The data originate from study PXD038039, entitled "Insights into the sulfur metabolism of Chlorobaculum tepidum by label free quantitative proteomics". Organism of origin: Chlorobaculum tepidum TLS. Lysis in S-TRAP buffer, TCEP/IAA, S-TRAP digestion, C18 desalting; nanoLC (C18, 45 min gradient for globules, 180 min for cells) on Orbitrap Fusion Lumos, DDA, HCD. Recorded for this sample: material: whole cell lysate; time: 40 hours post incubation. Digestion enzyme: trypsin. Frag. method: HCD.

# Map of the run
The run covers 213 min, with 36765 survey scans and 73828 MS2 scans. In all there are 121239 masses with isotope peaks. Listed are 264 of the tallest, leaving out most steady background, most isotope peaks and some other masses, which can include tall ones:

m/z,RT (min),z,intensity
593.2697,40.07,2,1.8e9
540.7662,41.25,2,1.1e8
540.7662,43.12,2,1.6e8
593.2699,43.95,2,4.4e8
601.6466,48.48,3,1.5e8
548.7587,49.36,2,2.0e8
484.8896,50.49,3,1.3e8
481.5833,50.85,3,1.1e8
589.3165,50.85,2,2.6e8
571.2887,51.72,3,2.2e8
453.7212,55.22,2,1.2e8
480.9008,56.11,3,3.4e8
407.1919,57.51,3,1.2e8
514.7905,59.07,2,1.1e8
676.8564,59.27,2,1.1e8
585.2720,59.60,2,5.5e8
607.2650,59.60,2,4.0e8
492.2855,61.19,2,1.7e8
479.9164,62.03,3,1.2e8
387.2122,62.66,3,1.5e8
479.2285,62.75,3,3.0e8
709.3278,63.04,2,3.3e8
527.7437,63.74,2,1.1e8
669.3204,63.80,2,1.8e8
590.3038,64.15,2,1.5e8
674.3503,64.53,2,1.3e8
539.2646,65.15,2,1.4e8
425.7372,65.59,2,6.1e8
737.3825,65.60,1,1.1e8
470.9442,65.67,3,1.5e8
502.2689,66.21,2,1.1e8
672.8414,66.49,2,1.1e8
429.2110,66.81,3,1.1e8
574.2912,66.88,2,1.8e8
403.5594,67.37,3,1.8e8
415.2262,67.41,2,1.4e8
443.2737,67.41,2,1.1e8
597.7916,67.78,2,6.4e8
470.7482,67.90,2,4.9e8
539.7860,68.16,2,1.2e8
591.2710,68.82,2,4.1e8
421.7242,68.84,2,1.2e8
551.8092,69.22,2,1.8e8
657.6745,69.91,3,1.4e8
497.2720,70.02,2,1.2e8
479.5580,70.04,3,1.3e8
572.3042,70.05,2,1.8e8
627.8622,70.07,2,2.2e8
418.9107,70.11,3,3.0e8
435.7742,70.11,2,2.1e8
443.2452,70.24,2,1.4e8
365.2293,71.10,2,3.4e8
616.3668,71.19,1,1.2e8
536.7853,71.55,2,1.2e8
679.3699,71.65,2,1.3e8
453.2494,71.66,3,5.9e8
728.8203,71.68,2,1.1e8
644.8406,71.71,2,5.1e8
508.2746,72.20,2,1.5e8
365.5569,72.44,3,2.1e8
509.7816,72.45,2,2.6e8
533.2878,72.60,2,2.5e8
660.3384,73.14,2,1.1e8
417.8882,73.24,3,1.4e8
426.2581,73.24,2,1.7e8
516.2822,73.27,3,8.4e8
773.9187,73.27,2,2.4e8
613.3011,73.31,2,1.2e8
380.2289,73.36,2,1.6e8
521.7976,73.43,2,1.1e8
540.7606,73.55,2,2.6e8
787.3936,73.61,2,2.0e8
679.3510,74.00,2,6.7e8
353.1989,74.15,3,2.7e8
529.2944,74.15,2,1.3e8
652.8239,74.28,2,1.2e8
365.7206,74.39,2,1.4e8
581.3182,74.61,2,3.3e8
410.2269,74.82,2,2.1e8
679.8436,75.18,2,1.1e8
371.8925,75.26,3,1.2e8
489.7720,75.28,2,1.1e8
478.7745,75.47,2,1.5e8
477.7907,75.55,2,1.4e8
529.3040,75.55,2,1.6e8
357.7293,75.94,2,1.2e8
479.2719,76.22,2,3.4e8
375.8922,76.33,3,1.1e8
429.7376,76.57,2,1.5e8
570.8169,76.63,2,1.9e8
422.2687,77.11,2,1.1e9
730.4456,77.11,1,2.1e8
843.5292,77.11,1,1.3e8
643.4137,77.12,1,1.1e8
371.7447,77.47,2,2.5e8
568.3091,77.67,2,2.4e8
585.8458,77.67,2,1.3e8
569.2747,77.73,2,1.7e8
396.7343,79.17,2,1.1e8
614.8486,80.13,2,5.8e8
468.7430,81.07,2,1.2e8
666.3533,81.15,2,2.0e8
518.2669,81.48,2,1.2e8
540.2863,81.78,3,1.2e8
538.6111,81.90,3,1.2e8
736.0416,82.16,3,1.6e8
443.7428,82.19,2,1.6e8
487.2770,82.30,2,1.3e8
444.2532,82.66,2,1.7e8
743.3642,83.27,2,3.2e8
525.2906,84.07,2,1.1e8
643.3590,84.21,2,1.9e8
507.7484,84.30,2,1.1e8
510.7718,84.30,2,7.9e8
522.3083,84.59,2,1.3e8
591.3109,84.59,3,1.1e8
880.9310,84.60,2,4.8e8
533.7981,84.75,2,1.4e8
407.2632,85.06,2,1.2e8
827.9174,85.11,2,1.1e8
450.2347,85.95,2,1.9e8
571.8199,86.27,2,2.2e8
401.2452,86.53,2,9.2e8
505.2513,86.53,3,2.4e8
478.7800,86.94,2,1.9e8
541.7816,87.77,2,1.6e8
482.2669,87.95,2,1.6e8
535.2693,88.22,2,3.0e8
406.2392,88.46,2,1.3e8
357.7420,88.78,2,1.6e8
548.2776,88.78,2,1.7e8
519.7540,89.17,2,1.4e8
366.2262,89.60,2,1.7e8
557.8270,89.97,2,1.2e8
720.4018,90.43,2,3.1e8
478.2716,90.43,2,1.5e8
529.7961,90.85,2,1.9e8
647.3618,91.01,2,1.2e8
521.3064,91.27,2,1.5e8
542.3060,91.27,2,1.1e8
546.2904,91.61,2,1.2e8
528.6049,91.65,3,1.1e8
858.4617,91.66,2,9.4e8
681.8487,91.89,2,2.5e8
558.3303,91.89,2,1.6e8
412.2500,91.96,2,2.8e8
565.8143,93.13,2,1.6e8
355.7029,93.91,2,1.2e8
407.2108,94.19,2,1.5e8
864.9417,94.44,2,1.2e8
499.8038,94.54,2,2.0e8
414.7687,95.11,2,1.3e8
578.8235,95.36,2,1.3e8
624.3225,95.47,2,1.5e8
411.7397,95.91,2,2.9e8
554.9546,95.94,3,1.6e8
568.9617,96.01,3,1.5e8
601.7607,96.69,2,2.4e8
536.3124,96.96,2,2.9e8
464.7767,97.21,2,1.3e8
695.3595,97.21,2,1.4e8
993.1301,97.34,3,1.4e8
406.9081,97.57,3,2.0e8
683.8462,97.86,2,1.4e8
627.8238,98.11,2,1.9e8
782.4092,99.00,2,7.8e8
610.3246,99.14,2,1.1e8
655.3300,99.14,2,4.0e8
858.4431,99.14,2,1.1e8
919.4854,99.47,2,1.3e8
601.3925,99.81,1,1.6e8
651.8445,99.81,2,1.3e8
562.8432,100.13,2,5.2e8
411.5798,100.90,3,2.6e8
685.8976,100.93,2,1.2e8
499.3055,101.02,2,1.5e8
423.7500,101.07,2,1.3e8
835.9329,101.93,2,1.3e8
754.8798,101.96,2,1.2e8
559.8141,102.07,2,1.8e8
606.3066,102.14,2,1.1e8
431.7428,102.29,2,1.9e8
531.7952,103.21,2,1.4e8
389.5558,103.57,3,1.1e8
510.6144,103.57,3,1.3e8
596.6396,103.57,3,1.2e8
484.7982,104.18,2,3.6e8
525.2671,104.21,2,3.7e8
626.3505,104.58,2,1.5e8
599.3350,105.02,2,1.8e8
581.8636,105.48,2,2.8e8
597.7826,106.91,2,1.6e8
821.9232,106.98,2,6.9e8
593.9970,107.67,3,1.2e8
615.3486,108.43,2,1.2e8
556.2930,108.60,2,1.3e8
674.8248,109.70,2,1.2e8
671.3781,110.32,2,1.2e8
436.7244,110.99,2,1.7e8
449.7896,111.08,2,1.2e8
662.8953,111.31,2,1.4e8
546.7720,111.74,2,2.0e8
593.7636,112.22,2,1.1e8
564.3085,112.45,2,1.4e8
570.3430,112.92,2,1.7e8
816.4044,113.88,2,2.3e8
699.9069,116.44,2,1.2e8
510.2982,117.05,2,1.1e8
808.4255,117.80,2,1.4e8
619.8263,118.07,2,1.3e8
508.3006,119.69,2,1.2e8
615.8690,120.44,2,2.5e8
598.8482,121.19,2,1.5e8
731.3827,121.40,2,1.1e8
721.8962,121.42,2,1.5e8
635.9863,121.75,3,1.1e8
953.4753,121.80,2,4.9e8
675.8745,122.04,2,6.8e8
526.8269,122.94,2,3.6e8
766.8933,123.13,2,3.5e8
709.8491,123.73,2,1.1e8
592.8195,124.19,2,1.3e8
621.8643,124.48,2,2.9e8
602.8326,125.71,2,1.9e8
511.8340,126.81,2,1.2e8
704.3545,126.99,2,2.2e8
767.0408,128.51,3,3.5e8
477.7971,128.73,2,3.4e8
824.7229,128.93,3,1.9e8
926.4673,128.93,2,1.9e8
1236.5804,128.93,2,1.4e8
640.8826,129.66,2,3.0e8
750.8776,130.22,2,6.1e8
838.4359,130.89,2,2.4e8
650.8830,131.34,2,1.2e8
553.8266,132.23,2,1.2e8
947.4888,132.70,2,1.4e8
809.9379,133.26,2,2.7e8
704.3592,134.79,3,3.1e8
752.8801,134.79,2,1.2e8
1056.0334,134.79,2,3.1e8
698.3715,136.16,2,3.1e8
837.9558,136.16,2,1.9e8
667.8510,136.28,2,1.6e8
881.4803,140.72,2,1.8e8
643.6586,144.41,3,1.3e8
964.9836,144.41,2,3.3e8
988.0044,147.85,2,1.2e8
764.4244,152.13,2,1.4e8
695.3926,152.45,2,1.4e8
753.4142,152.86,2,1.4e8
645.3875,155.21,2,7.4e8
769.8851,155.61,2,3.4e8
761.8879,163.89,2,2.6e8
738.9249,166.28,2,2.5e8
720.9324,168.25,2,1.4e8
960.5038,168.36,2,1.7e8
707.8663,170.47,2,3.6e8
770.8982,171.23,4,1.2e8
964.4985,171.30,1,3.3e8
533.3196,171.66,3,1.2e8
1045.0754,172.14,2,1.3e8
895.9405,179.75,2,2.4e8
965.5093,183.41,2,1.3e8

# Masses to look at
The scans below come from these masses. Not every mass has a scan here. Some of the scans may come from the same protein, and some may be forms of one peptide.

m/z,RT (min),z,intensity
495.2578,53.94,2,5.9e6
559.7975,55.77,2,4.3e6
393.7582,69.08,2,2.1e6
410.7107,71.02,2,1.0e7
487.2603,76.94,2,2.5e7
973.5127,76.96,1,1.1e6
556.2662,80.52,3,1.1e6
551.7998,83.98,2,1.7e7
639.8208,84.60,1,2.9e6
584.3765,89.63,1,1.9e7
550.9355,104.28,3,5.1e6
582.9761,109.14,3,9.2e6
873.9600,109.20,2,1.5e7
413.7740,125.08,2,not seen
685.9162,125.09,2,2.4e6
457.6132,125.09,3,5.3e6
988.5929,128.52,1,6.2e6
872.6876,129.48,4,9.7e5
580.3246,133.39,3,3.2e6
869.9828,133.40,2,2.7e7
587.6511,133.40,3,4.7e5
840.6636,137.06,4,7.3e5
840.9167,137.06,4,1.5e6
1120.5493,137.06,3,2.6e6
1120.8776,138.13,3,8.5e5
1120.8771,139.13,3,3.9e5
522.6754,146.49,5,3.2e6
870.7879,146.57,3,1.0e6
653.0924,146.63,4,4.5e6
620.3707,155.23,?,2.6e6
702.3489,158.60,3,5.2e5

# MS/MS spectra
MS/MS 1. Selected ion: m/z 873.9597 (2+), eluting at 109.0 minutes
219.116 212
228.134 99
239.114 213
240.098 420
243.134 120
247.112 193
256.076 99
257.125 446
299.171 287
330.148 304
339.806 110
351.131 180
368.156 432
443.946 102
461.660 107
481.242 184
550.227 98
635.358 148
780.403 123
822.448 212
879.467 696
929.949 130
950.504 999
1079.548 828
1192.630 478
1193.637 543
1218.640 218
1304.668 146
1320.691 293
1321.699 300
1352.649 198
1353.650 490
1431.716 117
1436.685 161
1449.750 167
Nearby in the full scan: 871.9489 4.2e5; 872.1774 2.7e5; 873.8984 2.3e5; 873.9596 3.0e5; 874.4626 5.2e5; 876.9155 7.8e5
Sequence: AVQQQLEAGGSFATLAR, probability 0.90
Labelled peaks:
VQ internal	228.134
LE internal	243.134
QQ internal	257.125
b3	299.171
y8	822.448
y9	879.467
y10	950.504
y11	1079.548
y12	1192.630
y12+i	1193.637
y13	1320.691
y13+i	1321.699
y14-NH3	1431.716

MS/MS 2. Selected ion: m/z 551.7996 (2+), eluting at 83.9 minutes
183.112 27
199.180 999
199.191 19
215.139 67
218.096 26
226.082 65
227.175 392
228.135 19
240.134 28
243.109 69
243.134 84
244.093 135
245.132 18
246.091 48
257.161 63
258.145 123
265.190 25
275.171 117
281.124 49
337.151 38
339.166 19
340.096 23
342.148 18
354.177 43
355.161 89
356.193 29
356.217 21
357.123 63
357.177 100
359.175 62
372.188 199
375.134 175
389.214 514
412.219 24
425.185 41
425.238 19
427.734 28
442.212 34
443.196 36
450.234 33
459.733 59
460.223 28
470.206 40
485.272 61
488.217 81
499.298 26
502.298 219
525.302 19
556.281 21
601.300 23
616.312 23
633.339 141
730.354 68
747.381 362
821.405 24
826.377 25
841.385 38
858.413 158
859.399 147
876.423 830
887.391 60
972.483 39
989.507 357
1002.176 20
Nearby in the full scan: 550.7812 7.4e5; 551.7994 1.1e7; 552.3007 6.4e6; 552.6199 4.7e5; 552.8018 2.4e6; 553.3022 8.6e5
Sequence: ILENMINQK, probability 0.99
Labelled peaks:
a2	199.180
LE-CO internal	215.139
NM-CO internal	218.096
EN-H2O internal	226.082
b2	227.175
IN internal	228.135
NQ internal	243.109
LE internal	243.134
EN internal	244.093
MI internal	245.132
NM internal	246.091
y2-H2O	257.161
y2-NH3	258.145
y2	275.171
LEN-H2O internal	339.166
INQ internal	356.193
b3	356.217
ENM-H2O internal	357.123
LEN internal	357.177
NMI internal	359.175
y3-NH3	372.188
ENM internal	375.134
y3	389.214
y4-NH3	485.272
LENM internal	488.217
y4	502.298
b5	601.300
y5-NH3	616.312
y5	633.339
y6-NH3	730.354
y6	747.381
y7-H2O	858.413
y7-NH3	859.399
y7	876.423
y8-NH3	972.483
y8	989.507

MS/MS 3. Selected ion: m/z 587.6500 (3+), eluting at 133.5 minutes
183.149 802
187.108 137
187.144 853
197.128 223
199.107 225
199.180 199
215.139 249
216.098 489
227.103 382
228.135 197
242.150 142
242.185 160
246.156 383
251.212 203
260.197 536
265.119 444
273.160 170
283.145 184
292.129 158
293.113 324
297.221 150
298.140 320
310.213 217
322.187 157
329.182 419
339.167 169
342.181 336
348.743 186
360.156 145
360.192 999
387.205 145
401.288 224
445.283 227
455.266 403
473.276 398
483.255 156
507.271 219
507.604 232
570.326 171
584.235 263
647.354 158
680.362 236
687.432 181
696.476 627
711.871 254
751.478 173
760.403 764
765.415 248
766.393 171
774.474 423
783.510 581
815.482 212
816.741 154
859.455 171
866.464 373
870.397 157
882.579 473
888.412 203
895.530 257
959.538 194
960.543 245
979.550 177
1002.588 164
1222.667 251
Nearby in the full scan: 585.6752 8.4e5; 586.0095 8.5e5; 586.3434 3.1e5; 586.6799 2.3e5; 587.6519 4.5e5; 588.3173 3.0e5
Sequence: GALPEAPETVSVSQIIK with a sodium ion in place of a proton (+21.982 Da); the site is not settled, probability 0.90
Labelled peaks:
y3²⁺	187.144
b3	242.150
y2-H2O	242.185
y2	260.197
PEA internal	298.140
SQI internal	329.182
y14³⁺	507.271
y14³⁺+i	507.604
y12²⁺	647.354
y13²⁺	711.871
y14²⁺	760.403
y7	774.474
b9-H2O	870.397
b9	888.412
y11	1222.667

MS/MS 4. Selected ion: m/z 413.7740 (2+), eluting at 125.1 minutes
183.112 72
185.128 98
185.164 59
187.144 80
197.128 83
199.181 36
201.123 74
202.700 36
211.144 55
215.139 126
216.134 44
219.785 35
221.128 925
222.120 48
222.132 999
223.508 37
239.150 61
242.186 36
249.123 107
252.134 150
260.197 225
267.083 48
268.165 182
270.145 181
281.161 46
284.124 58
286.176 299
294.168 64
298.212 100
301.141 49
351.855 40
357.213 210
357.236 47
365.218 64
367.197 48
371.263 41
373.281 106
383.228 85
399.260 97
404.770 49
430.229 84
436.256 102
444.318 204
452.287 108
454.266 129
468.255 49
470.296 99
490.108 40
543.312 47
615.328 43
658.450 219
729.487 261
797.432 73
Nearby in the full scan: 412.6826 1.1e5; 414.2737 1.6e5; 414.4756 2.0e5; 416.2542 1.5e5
Sequence: PATIALLK, probability 0.99
Labelled peaks:
y2-H2O	242.186
b3-H2O	252.134
y2	260.197
ATI-H2O internal	268.165
b3	270.145
ATI internal	286.176
IAL internal	298.212
ATIA internal	357.213
b4-H2O	365.218
y3	373.281
b4	383.228
TIAL internal	399.260
p-H2O²⁺	404.770
b5-H2O	436.256
y4	444.318
b5	454.266
y6	658.450
y7	729.487

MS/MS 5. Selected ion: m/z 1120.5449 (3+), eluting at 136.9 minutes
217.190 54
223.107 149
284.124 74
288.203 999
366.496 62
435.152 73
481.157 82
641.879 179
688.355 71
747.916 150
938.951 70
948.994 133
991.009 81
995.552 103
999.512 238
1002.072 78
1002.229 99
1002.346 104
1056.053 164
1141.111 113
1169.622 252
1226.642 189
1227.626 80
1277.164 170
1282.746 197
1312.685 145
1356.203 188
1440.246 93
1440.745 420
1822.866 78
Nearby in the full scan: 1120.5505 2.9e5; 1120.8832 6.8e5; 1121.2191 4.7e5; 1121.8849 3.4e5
Sequence: YSDDPASATNGGLITSGSGNPDLEVATLRPDLR, probability 0.90
Labelled peaks:
a2	223.107
DPA internal	284.124
y2	288.203
b4	481.157
y11²⁺	641.879
y13²⁺	747.916
y18²⁺	948.994
y19-NH3²⁺	991.009
y19²⁺	999.512
y20²⁺	1056.053
y22²⁺	1141.111
y23²⁺	1169.622
y24²⁺	1226.642
y25²⁺	1277.164
y11	1282.746
y26²⁺	1312.685
y27²⁺	1356.203
y29²⁺	1440.246

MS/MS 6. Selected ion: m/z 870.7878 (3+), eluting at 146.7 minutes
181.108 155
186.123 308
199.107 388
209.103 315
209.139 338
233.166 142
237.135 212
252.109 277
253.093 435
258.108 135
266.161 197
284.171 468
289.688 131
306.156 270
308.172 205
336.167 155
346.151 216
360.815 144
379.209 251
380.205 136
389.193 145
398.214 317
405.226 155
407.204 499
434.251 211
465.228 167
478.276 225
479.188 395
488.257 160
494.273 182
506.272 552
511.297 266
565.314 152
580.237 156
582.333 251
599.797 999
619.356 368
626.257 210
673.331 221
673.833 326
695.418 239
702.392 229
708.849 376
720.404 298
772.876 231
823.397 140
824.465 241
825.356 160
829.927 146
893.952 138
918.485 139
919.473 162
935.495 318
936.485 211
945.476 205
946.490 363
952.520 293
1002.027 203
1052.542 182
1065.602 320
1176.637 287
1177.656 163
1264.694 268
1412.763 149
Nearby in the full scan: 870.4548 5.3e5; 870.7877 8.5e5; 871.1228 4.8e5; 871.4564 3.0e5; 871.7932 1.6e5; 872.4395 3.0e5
Sequence: TPAHVLTPEHDFAQIQELALNHK as its M+1 isotope, probability 0.99
Labelled peaks:
AH-CO internal	181.108
b2	199.107
AH internal	209.103
HV-CO internal	209.139
HV internal	237.135
NH internal	252.109
HD internal	253.093
QE internal	258.108
y2-H2O	266.161
y2	284.171
PAH internal	306.156
AHV internal	308.172
a4	379.209
y3-H2O	380.205
b4-H2O	389.193
y3	398.214
PAHV internal	405.226
b4	407.204
a5	478.276
PEHD internal	479.188
b5-H2O	488.257
y4-NH3	494.273
b5	506.272
y4	511.297
y5-NH3	565.314
y5	582.333
b11²⁺	599.797
b6	619.356
PEHDF internal	626.257
b12²⁺	673.331
b12²⁺+i	673.833
y6	695.418
b7-H2O	702.392
b13²⁺	708.849
b7	720.404
b14²⁺	772.876
y7	824.465
y8-NH3	935.495
y16²⁺	945.476
b9	946.490
y8	952.520
y18²⁺	1052.542
y9	1065.602
y10-NH3	1176.637
y11	1264.694

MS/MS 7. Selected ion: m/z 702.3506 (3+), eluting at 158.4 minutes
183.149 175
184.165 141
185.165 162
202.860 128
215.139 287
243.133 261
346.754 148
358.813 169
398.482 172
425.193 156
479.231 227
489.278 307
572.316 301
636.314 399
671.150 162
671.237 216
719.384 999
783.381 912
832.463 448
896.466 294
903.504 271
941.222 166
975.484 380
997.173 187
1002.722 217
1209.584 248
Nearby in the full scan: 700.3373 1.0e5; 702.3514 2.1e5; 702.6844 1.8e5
Sequence: IESDKSAPFYALFM(+15.99)LNSR, probability 0.90
Labelled peaks:
a2	215.139
b2	243.133
APFY internal	479.231
y4	489.278
y5-CH4SO	572.316
y5	636.314
y6-CH4SO	719.384
y6	783.381
y7-CH4SO	832.463
y7	896.466
y8-CH4SO	903.504
b9	975.484
b11	1209.584

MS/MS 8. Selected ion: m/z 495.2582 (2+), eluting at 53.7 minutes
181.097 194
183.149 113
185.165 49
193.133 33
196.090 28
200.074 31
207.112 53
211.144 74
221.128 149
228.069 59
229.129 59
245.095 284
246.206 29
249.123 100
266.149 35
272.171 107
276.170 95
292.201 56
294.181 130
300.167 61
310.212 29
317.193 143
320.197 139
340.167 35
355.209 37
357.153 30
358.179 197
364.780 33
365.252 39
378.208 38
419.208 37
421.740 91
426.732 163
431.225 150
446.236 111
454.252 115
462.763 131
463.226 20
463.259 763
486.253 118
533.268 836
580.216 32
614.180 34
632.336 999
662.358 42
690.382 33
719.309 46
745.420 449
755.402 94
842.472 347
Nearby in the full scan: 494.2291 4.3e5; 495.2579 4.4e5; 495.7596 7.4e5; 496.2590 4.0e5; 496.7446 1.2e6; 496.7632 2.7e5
Sequence: M(+15.99)PLVSEAAR, probability 0.99
Labelled peaks:
b2-CH4SO	181.097
PL-CO internal	183.149
PL internal	211.144
y2-NH3	229.129
b2	245.095
b3-CH4SO	294.181
y3-NH3	300.167
PLV internal	310.212
y3	317.193
b3-H2O	340.167
b3	358.179
y8²⁺	421.740
y4	446.236
p-CH4SO²⁺	463.259
p-H2O²⁺	486.253
y5	533.268
y6	632.336
y7	745.420
y8	842.472

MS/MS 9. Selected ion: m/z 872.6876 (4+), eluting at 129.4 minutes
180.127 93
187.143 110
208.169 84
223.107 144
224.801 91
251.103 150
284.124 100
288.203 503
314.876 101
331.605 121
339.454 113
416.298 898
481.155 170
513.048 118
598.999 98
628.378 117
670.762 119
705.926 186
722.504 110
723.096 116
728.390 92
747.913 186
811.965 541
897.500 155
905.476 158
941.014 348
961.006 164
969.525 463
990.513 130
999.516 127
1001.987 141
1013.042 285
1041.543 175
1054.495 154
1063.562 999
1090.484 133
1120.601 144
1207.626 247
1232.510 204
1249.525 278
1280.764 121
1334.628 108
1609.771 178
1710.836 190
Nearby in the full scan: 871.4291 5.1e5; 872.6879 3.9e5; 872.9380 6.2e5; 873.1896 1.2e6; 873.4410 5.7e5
Against scan 5, this peptide measures about 128.11 Da heavier. Shared peaks include that scan's b4. Moved by the same mass, divided by the ion's charge: scan 5's y11²⁺ to 705.926 (y12²⁺ here), y13²⁺ to 811.965 (y14²⁺ here), y18²⁺ to 1013.042 (y19²⁺ here), y19²⁺ to 1063.562 (y20²⁺ here).
Sequence: YSDDPASATNGGLITSGSGNPDLEVATLRPDLRK, probability 0.90
Labelled peaks:
a2	223.107
b2	251.103
DPA internal	284.124
y3	416.298
b4	481.155
y5	628.378
y12²⁺	705.926
y14²⁺	811.965
y16²⁺	897.500
y17²⁺	941.014
y18-NH3²⁺	961.006
y18²⁺	969.525
y19²⁺	1013.042
y31³⁺	1041.543
y20²⁺	1063.562
b13-NH3	1232.510
b13	1249.525

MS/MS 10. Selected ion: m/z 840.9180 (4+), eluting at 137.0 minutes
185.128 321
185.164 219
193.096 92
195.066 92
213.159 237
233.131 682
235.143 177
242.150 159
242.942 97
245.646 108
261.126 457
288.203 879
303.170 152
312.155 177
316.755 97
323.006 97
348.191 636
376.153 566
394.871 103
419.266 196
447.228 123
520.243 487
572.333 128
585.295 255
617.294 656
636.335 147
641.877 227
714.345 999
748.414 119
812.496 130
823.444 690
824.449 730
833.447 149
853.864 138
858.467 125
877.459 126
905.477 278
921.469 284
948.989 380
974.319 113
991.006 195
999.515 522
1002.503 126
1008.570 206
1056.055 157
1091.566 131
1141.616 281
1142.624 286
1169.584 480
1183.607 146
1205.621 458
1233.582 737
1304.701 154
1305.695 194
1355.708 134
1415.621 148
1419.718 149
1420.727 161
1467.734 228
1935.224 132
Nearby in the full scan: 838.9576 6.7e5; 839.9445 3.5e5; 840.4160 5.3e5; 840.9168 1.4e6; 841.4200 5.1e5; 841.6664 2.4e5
Sequence: YSDDPASATNGGLITSGSGNPDLEVATLRPDLR as its M+1 isotope, probability 0.55; else none of these, probability 0.45
Labelled peaks:
y2	288.203
y11²⁺	641.877
y15-H2O²⁺	824.449
y15²⁺	833.447
y17²⁺	905.477
y18²⁺	948.989
y19-NH3²⁺	991.006
y19²⁺	999.515
y20²⁺	1056.055

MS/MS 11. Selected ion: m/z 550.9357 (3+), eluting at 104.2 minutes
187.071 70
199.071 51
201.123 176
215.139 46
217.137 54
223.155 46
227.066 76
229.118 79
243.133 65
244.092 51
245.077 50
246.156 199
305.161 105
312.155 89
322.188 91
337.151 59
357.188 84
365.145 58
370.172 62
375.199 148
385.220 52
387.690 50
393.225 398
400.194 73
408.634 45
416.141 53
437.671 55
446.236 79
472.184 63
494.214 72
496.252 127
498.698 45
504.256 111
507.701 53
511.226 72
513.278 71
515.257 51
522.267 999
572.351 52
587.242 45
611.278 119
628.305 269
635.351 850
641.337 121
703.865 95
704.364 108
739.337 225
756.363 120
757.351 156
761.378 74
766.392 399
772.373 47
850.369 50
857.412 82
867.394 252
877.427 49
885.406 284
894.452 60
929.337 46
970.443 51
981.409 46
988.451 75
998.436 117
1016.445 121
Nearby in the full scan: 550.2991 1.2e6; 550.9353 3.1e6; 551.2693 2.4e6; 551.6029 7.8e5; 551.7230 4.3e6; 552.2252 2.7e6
Sequence: EDIRDQQMIEAFR, probability 0.99
Labelled peaks:
DI-CO internal	201.123
IE-CO internal	215.139
b2-H2O	227.066
DI internal	229.118
IE internal	243.133
DQ internal	244.092
b2	245.077
y2-NH3	305.161
y2	322.188
b6-H2O²⁺	370.172
DIR internal	385.220
y3	393.225
RDQ internal	400.194
b4-H2O	496.252
y4-H2O	504.256
IRDQ internal	513.278
y4	522.267
b5-H2O	611.278
y5	635.351
y11²⁺	703.865
y11²⁺+i	704.364
b6-H2O	739.337
b6	757.351
y12²⁺	761.378
y6	766.392
a7	857.412
b7-H2O	867.394
y7-NH3	877.427
b7	885.406
y7	894.452
a8	988.451
b8-H2O	998.436
b8	1016.445

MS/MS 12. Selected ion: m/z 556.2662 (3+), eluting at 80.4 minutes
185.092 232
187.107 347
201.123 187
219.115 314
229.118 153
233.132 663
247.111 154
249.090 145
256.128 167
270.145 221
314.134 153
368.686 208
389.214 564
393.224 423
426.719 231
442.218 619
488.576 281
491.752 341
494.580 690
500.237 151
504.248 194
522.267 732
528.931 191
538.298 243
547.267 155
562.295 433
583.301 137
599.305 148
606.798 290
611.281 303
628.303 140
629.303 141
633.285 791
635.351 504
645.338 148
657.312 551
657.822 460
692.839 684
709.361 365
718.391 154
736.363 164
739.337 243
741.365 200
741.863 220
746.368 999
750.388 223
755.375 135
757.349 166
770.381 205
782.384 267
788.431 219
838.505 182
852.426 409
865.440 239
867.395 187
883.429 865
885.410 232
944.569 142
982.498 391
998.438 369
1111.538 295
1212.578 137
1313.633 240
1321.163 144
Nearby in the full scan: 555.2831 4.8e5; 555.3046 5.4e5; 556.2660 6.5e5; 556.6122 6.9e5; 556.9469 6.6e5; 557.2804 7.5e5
Compared with scan 11, this peptide measures about 15.99 Da heavier. Recurring here: that scan's b6, b7, y3, y4 and y5. Shifted by that mass: scan 11's y6 to 782.384.
Sequence: EDIRDQQM(+15.99)IEAFR, probability 0.90
Labelled peaks:
y3	393.224
y4	522.267
b5-H2O	611.281
y5	635.351
y6-CH4SO	718.391
b6-H2O	739.337
b6	757.349
y6	782.384
b7-H2O	867.395
b7	885.410
Likely also present: VSPATTEVHIEDVDR, 3+, precursor 556.61. Ions: b2 187.107, y3 389.214, y5 633.285, y6 746.368, y7 883.429, y8 982.498, y9 1111.538, y10 1212.578, y11 1313.633

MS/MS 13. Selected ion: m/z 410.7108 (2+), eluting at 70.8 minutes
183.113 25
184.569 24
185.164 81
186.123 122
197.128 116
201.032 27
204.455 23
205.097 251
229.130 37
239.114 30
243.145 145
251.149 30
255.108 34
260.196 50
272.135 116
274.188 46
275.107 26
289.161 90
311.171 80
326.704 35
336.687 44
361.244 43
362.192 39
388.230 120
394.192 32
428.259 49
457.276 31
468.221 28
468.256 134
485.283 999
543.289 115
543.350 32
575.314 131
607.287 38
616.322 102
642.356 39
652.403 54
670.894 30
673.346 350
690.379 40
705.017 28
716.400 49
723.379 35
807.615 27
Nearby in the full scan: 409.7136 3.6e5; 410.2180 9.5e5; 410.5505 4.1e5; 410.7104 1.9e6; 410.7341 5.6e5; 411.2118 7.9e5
Sequence: FGMPVNR, probability 0.99
Labelled peaks:
PV internal	197.128
b2	205.097
y4²⁺	243.145
y2-NH3	272.135
y2	289.161
PVN internal	311.171
y3	388.230
y4-NH3	468.256
y4	485.283
y5	616.322
y6	673.346

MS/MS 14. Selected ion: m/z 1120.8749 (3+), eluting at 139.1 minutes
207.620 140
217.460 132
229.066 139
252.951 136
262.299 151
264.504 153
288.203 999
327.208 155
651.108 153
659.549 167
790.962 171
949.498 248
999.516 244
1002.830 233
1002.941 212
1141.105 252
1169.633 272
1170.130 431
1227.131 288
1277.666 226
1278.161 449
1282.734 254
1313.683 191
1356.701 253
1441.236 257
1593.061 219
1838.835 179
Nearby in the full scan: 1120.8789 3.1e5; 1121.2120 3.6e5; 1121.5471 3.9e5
Relative to scan 5, the neutral mass is about 0.99 Da heavier. Shared peaks include that scan's y2, y11, y19²⁺, y22²⁺ and y23²⁺. Shifted by that mass, divided by the ion's charge: scan 5's y24²⁺ to 1227.131, y25²⁺ to 1277.666, y27²⁺ to 1356.701.
Sequence: YSDDPASATN(+0.98)GGLITSGSGNPDLEVATLRPDLR, probability 0.85; else none of these, probability 0.15
Labelled peaks:
y2	288.203
y19²⁺	999.516
y22²⁺	1141.105
y23²⁺	1169.633
y23²⁺+i	1170.130
y24²⁺	1227.131
y25²⁺	1277.666
y25²⁺+i	1278.161
y11	1282.734
y27²⁺	1356.701

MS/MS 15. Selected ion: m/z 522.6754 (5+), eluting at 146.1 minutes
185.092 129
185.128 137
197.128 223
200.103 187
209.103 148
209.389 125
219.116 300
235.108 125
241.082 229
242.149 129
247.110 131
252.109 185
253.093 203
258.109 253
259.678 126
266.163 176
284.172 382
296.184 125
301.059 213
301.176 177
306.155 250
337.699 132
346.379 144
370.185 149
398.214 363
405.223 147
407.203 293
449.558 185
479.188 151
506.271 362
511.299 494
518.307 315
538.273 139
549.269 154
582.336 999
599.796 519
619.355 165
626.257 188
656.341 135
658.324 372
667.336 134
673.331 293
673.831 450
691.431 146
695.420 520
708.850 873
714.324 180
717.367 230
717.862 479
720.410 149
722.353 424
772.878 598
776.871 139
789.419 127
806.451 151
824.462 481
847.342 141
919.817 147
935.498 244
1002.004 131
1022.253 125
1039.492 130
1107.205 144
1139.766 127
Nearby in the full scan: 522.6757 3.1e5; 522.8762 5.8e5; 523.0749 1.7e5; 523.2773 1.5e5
Sequence: TPAHVLTPEHDFAQIQELALNHK, probability 0.99
Labelled peaks:
LA internal	185.128
AQ internal	200.103
AH internal	209.103
a3	242.149
NH internal	252.109
HD internal	253.093
QE internal	258.109
y2-H2O	266.163
y2	284.172
b6-H2O²⁺	301.176
PAH internal	306.155
y3	398.214
PAHV internal	405.223
b4	407.203
PEHD internal	479.188
b5	506.271
y4	511.299
PAHVL internal	518.307
y5	582.336
b11²⁺	599.796
b6	619.355
PEHDF internal	626.257
b12²⁺	673.331
b12²⁺+i	673.831
y6	695.420
b13²⁺	708.850
b7	720.410
b14²⁺	772.878
y7-H2O	806.451
y7	824.462
y8-NH3	935.498

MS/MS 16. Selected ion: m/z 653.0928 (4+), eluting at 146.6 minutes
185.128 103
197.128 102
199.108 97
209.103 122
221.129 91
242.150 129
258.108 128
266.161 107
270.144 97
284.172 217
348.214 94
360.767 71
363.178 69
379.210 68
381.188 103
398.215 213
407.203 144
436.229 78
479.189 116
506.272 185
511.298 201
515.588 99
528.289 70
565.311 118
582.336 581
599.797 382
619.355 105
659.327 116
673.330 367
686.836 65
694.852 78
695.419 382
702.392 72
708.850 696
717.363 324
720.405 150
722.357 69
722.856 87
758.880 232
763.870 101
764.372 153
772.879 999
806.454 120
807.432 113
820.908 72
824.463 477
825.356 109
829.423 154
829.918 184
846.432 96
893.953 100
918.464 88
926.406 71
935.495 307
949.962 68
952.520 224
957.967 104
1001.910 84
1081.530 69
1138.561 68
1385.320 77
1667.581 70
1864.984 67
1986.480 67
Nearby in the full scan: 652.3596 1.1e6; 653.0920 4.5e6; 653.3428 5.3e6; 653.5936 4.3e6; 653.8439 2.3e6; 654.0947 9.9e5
The same neutral mass as scan 15, in a different charge state. Shared peaks include that scan's b13²⁺, b14²⁺, y2, y3, y4, y5, y6 and y7.
Sequence: TPAHVLTPEHDFAQIQELALNHK, probability 0.99
Labelled peaks:
LA internal	185.128
b2	199.108
AH internal	209.103
a3	242.150
QE internal	258.108
y2-H2O	266.161
b3	270.144
y2	284.172
y6²⁺	348.214
a4	379.210
y3-NH3	381.188
y3	398.215
b4	407.203
ALNH internal	436.229
PEHD internal	479.189
b5	506.272
y4	511.298
b14³⁺	515.588
y5-NH3	565.311
y5	582.336
b11²⁺	599.797
b6	619.355
b12²⁺	673.330
y6	695.419
b7-H2O	702.392
b13²⁺	708.850
b7	720.405
b14-H2O²⁺	763.870
b14-NH3²⁺	764.372
b14²⁺	772.879
y7-H2O	806.454
y7-NH3	807.432
b15-NH3²⁺	820.908
y7	824.463
b15²⁺	829.423
b15²⁺+i	829.918
y8-NH3	935.495
y8	952.520
b17²⁺	957.967

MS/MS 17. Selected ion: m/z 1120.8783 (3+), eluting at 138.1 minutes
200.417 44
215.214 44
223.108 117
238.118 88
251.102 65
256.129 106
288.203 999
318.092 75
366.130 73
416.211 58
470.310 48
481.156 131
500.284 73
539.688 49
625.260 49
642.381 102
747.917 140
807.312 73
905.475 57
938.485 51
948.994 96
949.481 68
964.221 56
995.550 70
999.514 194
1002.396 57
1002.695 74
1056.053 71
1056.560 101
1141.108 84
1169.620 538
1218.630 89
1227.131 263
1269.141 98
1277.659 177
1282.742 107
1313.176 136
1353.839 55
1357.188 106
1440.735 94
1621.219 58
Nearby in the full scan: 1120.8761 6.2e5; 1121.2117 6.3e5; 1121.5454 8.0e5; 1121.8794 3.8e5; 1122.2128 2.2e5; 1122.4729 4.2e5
Same precursor as scan 14. Shared peaks include scan 14's y2, y11, y19²⁺, y22²⁺, y23²⁺, y24²⁺ and y25²⁺.
Sequence: YSDDPASATN(+0.98)GGLITSGSGNPDLEVATLRPDLR, probability 0.99
Labelled peaks:
a2	223.108
PAS-H2O internal	238.118
b2	251.102
PAS internal	256.129
y2	288.203
SDD internal	318.092
b3	366.130
b4	481.156
y4	500.284
y13²⁺	747.917
b8	807.312
y17²⁺	905.475
y18²⁺	948.994
y19²⁺	999.514
y20²⁺	1056.053
y20²⁺+i	1056.560
y22²⁺	1141.108
y23²⁺	1169.620
y24-NH3²⁺	1218.630
y24²⁺	1227.131
y25-NH3²⁺	1269.141
y25²⁺	1277.659
y11	1282.742
y26²⁺	1313.176
y29²⁺	1440.735

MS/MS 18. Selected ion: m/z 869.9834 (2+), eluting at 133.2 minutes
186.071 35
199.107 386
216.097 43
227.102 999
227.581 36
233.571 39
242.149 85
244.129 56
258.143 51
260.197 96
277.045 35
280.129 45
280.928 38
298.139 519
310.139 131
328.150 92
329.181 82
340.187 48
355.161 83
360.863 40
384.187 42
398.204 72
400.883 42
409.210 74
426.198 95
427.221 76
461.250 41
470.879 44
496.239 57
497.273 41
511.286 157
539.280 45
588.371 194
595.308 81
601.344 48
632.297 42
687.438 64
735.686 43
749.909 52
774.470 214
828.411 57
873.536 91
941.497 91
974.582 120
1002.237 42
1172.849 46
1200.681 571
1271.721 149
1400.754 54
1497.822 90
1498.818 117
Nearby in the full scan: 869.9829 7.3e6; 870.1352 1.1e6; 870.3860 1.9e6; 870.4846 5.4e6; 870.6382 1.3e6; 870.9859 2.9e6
Relative to scan 3, the neutral mass is about 21.98 Da lighter. Shared peaks include that scan's b3, y2 and y7. Moved by the same mass: that scan's y11 to 1200.681.
Sequence: GALPEAPETVSVSQIIK, probability 0.99
Labelled peaks:
b3	242.149
y2	260.197
PEA-H2O internal	280.129
PEA internal	298.139
PET-H2O internal	310.139
PET internal	328.150
SQI internal	329.181
LPE internal	340.187
PETV internal	427.221
a6	511.286
b6	539.280
y5	588.371
y6	687.438
y7	774.470
y8	873.536
y9	974.582
y11	1200.681
y12	1271.721
y13	1400.754
y14	1497.822
y14+i	1498.818

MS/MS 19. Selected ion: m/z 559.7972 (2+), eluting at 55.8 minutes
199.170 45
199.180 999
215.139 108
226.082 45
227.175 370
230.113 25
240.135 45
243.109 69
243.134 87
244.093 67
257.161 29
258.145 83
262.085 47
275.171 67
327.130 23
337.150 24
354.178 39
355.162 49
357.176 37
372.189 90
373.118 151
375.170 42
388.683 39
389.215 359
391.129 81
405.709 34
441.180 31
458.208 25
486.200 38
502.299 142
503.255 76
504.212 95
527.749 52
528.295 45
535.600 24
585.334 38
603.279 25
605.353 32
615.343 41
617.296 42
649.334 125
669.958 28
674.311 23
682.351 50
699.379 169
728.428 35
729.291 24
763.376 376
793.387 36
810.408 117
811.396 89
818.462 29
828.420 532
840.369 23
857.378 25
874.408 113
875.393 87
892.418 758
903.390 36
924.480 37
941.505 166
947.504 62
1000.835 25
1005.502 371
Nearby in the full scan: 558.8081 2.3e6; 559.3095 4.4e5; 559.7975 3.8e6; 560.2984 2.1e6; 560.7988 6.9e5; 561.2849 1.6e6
Compared with scan 2, the neutral mass is about 16.00 Da heavier. The peaks in common include that scan's b2, y2, y3 and y4. Moved by the same mass: that scan's b5 to 617.296, y5 to 649.334, y6 to 763.376, y7 to 892.418, y8 to 1005.502.
Sequence: ILENM(+15.99)INQK, probability 0.99
Labelled peaks:
a2	199.180
LE-CO internal	215.139
EN-H2O internal	226.082
b2	227.175
NQ internal	243.109
LE internal	243.134
EN internal	244.093
y2-H2O	257.161
y2-NH3	258.145
NM(+15.99) internal	262.085
y2	275.171
LEN internal	357.176
y3-NH3	372.189
ENM(+15.99)-H2O internal	373.118
NM(+15.99)I internal	375.170
y3	389.215
ENM(+15.99) internal	391.129
y4	502.299
y8²⁺	503.255
LENM(+15.99) internal	504.212
y5-CH4SO	585.334
b5	617.296
y5	649.334
y6-CH4SO	699.379
y6	763.376
y7-CH4SO	828.420
y7-H2O	874.408
y7-NH3	875.393
y7	892.418
y8-CH4SO	941.505
y8	1005.502

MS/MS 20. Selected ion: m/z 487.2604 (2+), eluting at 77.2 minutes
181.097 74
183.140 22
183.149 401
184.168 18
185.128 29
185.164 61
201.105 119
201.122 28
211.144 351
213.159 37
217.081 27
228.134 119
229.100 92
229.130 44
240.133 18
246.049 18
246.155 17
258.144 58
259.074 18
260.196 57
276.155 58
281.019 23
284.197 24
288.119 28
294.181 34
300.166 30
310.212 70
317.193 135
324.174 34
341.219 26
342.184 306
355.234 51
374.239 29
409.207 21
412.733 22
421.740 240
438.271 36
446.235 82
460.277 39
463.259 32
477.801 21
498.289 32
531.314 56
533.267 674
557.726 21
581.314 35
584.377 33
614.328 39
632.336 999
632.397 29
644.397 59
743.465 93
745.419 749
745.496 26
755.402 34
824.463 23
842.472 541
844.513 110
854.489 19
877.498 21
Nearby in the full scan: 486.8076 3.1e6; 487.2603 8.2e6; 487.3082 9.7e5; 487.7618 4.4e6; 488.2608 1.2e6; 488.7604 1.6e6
Relative to scan 8, this peptide measures about 16.00 Da lighter. Recurring here: that scan's y3, y4, y5, y6, y7, y8 and y8²⁺. Moved by the same mass: scan 8's b2 to 229.100, b3 to 342.184.
Sequence: MPLVSEAAR, probability 0.99
Labelled peaks:
PL-CO internal	183.149
LV-CO internal	185.164
a2	201.105
PL internal	211.144
LV internal	213.159
SE internal	217.081
b2	229.100
y2-NH3	229.130
y2	246.155
SEA internal	288.119
y3-NH3	300.166
PLV internal	310.212
y3	317.193
b3-H2O	324.174
b3	342.184
y8-H2O²⁺	412.733
y8²⁺	421.740
y4	446.235
y5	533.267
y6-H2O	614.328
y6	632.336
y7	745.419
y8-H2O	824.463
y8	842.472

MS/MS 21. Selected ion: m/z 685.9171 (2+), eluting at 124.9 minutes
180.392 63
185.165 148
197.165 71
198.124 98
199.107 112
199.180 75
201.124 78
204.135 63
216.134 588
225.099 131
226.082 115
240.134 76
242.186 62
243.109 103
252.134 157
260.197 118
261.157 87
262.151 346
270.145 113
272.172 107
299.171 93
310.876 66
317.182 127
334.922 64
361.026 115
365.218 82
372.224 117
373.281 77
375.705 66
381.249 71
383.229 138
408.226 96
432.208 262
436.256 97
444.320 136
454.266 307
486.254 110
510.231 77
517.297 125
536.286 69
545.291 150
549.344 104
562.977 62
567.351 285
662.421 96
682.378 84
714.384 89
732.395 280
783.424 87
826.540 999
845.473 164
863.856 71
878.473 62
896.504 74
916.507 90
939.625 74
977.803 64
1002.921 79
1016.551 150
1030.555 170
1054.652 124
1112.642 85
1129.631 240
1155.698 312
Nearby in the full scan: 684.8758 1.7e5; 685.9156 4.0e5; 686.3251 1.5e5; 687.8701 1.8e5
Compared with scan 4, this peptide measures about 544.29 Da heavier. Shared peaks include scan 4's y2, y3 and y4.
Sequence: SKTDIPATIALLK, probability 0.99
Labelled peaks:
b2-H2O	198.124
b2-NH3	199.107
b2	216.134
y2-H2O	242.186
PAT-H2O internal	252.134
y2	260.197
PAT internal	270.145
b3-H2O	299.171
b3	317.182
y3	373.281
IPAT internal	383.229
b4	432.208
y4	444.320
PATIA internal	454.266
a5	517.297
b5	545.291
PATIAL internal	567.351
y8	826.540
y9	939.625
y10	1054.652
y11	1155.698

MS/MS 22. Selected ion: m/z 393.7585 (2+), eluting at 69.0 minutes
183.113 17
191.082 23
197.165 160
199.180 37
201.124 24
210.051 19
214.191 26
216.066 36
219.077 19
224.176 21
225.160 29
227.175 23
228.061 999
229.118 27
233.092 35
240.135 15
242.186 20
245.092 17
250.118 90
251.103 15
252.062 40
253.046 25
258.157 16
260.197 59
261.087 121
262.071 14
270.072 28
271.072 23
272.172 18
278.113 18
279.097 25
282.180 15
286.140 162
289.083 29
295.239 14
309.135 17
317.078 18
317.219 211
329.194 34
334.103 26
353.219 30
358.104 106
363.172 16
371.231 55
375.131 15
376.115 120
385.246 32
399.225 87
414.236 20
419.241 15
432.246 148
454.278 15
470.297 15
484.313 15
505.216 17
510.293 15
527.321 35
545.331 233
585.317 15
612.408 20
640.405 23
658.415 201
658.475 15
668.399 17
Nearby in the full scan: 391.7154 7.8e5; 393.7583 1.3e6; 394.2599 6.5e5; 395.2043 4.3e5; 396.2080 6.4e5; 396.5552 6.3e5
Sequence: KIIDGLK, probability 0.99
Labelled peaks:
a2	214.191
b2-H2O	224.176
b2-NH3	225.160
b2	242.186
y2	260.197
IDG internal	286.140
y3	317.219
p-NH3²⁺	385.246
IIDG internal	399.225
y4-H2O	414.236
y4	432.246
b4	470.297
b5-NH3	510.293
b5	527.321
y5	545.331
a6	612.408
b6	640.405
y6	658.415

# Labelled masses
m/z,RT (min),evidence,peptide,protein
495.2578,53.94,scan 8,M(+15.99)PLVSEAAR,surA
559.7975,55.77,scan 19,ILENM(+15.99)INQK,surA
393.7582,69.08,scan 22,KIIDGLK,surA
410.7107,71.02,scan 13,FGMPVNR,surA
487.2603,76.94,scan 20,MPLVSEAAR,surA
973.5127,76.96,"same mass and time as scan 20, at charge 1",MPLVSEAAR,surA
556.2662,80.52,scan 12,EDIRDQQM(+15.99)IEAFR,surA
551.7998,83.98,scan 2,ILENMINQK,surA
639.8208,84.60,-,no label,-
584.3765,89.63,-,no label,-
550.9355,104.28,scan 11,EDIRDQQMIEAFR,surA
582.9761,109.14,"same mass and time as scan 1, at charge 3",AVQQQLEAGGSFATLAR,surA
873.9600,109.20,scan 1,AVQQQLEAGGSFATLAR,surA
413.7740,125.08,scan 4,PATIALLK,surA
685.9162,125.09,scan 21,SKTDIPATIALLK,surA
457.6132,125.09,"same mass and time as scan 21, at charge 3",SKTDIPATIALLK,surA
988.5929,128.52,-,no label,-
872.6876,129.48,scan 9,YSDDPASATNGGLITSGSGNPDLEVATLRPDLRK,surA
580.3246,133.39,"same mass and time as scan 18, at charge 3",GALPEAPETVSVSQIIK,surA
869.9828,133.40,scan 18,GALPEAPETVSVSQIIK,surA
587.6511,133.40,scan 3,GALPEAPETVSVSQIIK + a sodium ion in place of a proton (+21.982 Da) (site open),surA
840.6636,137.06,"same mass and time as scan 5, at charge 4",YSDDPASATNGGLITSGSGNPDLEVATLRPDLR,surA
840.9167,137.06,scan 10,YSDDPASATNGGLITSGSGNPDLEVATLRPDLR as its M+1 isotope (uncertain),"surA, if the peptide is right"
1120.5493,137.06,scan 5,YSDDPASATNGGLITSGSGNPDLEVATLRPDLR,surA
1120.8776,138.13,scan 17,YSDDPASATN(+0.98)GGLITSGSGNPDLEVATLRPDLR,surA
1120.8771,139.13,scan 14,YSDDPASATN(+0.98)GGLITSGSGNPDLEVATLRPDLR,surA
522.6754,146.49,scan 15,TPAHVLTPEHDFAQIQELALNHK,surA
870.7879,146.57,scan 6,TPAHVLTPEHDFAQIQELALNHK as its M+1 isotope,surA
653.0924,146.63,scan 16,TPAHVLTPEHDFAQIQELALNHK,surA
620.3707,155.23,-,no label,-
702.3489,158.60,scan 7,IESDKSAPFYALFM(+15.99)LNSR,surA

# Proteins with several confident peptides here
- Scans 1, 2, 3, 4, 5, 6, 7, 8, 9, 11, 12, 13, 14, 15, 16, 17, 18, 19, 20, 21 and 22: 13 peptides of Peptidyl-prolyl cis-trans isomerase SurA (surA, Q8KAA2). These scans cover residues 69-77, 120-126, 133-145, 168-193, 202-218, 292-304, 324-363 and 374-414 of its 438 residues. Scan 10 may belong here too.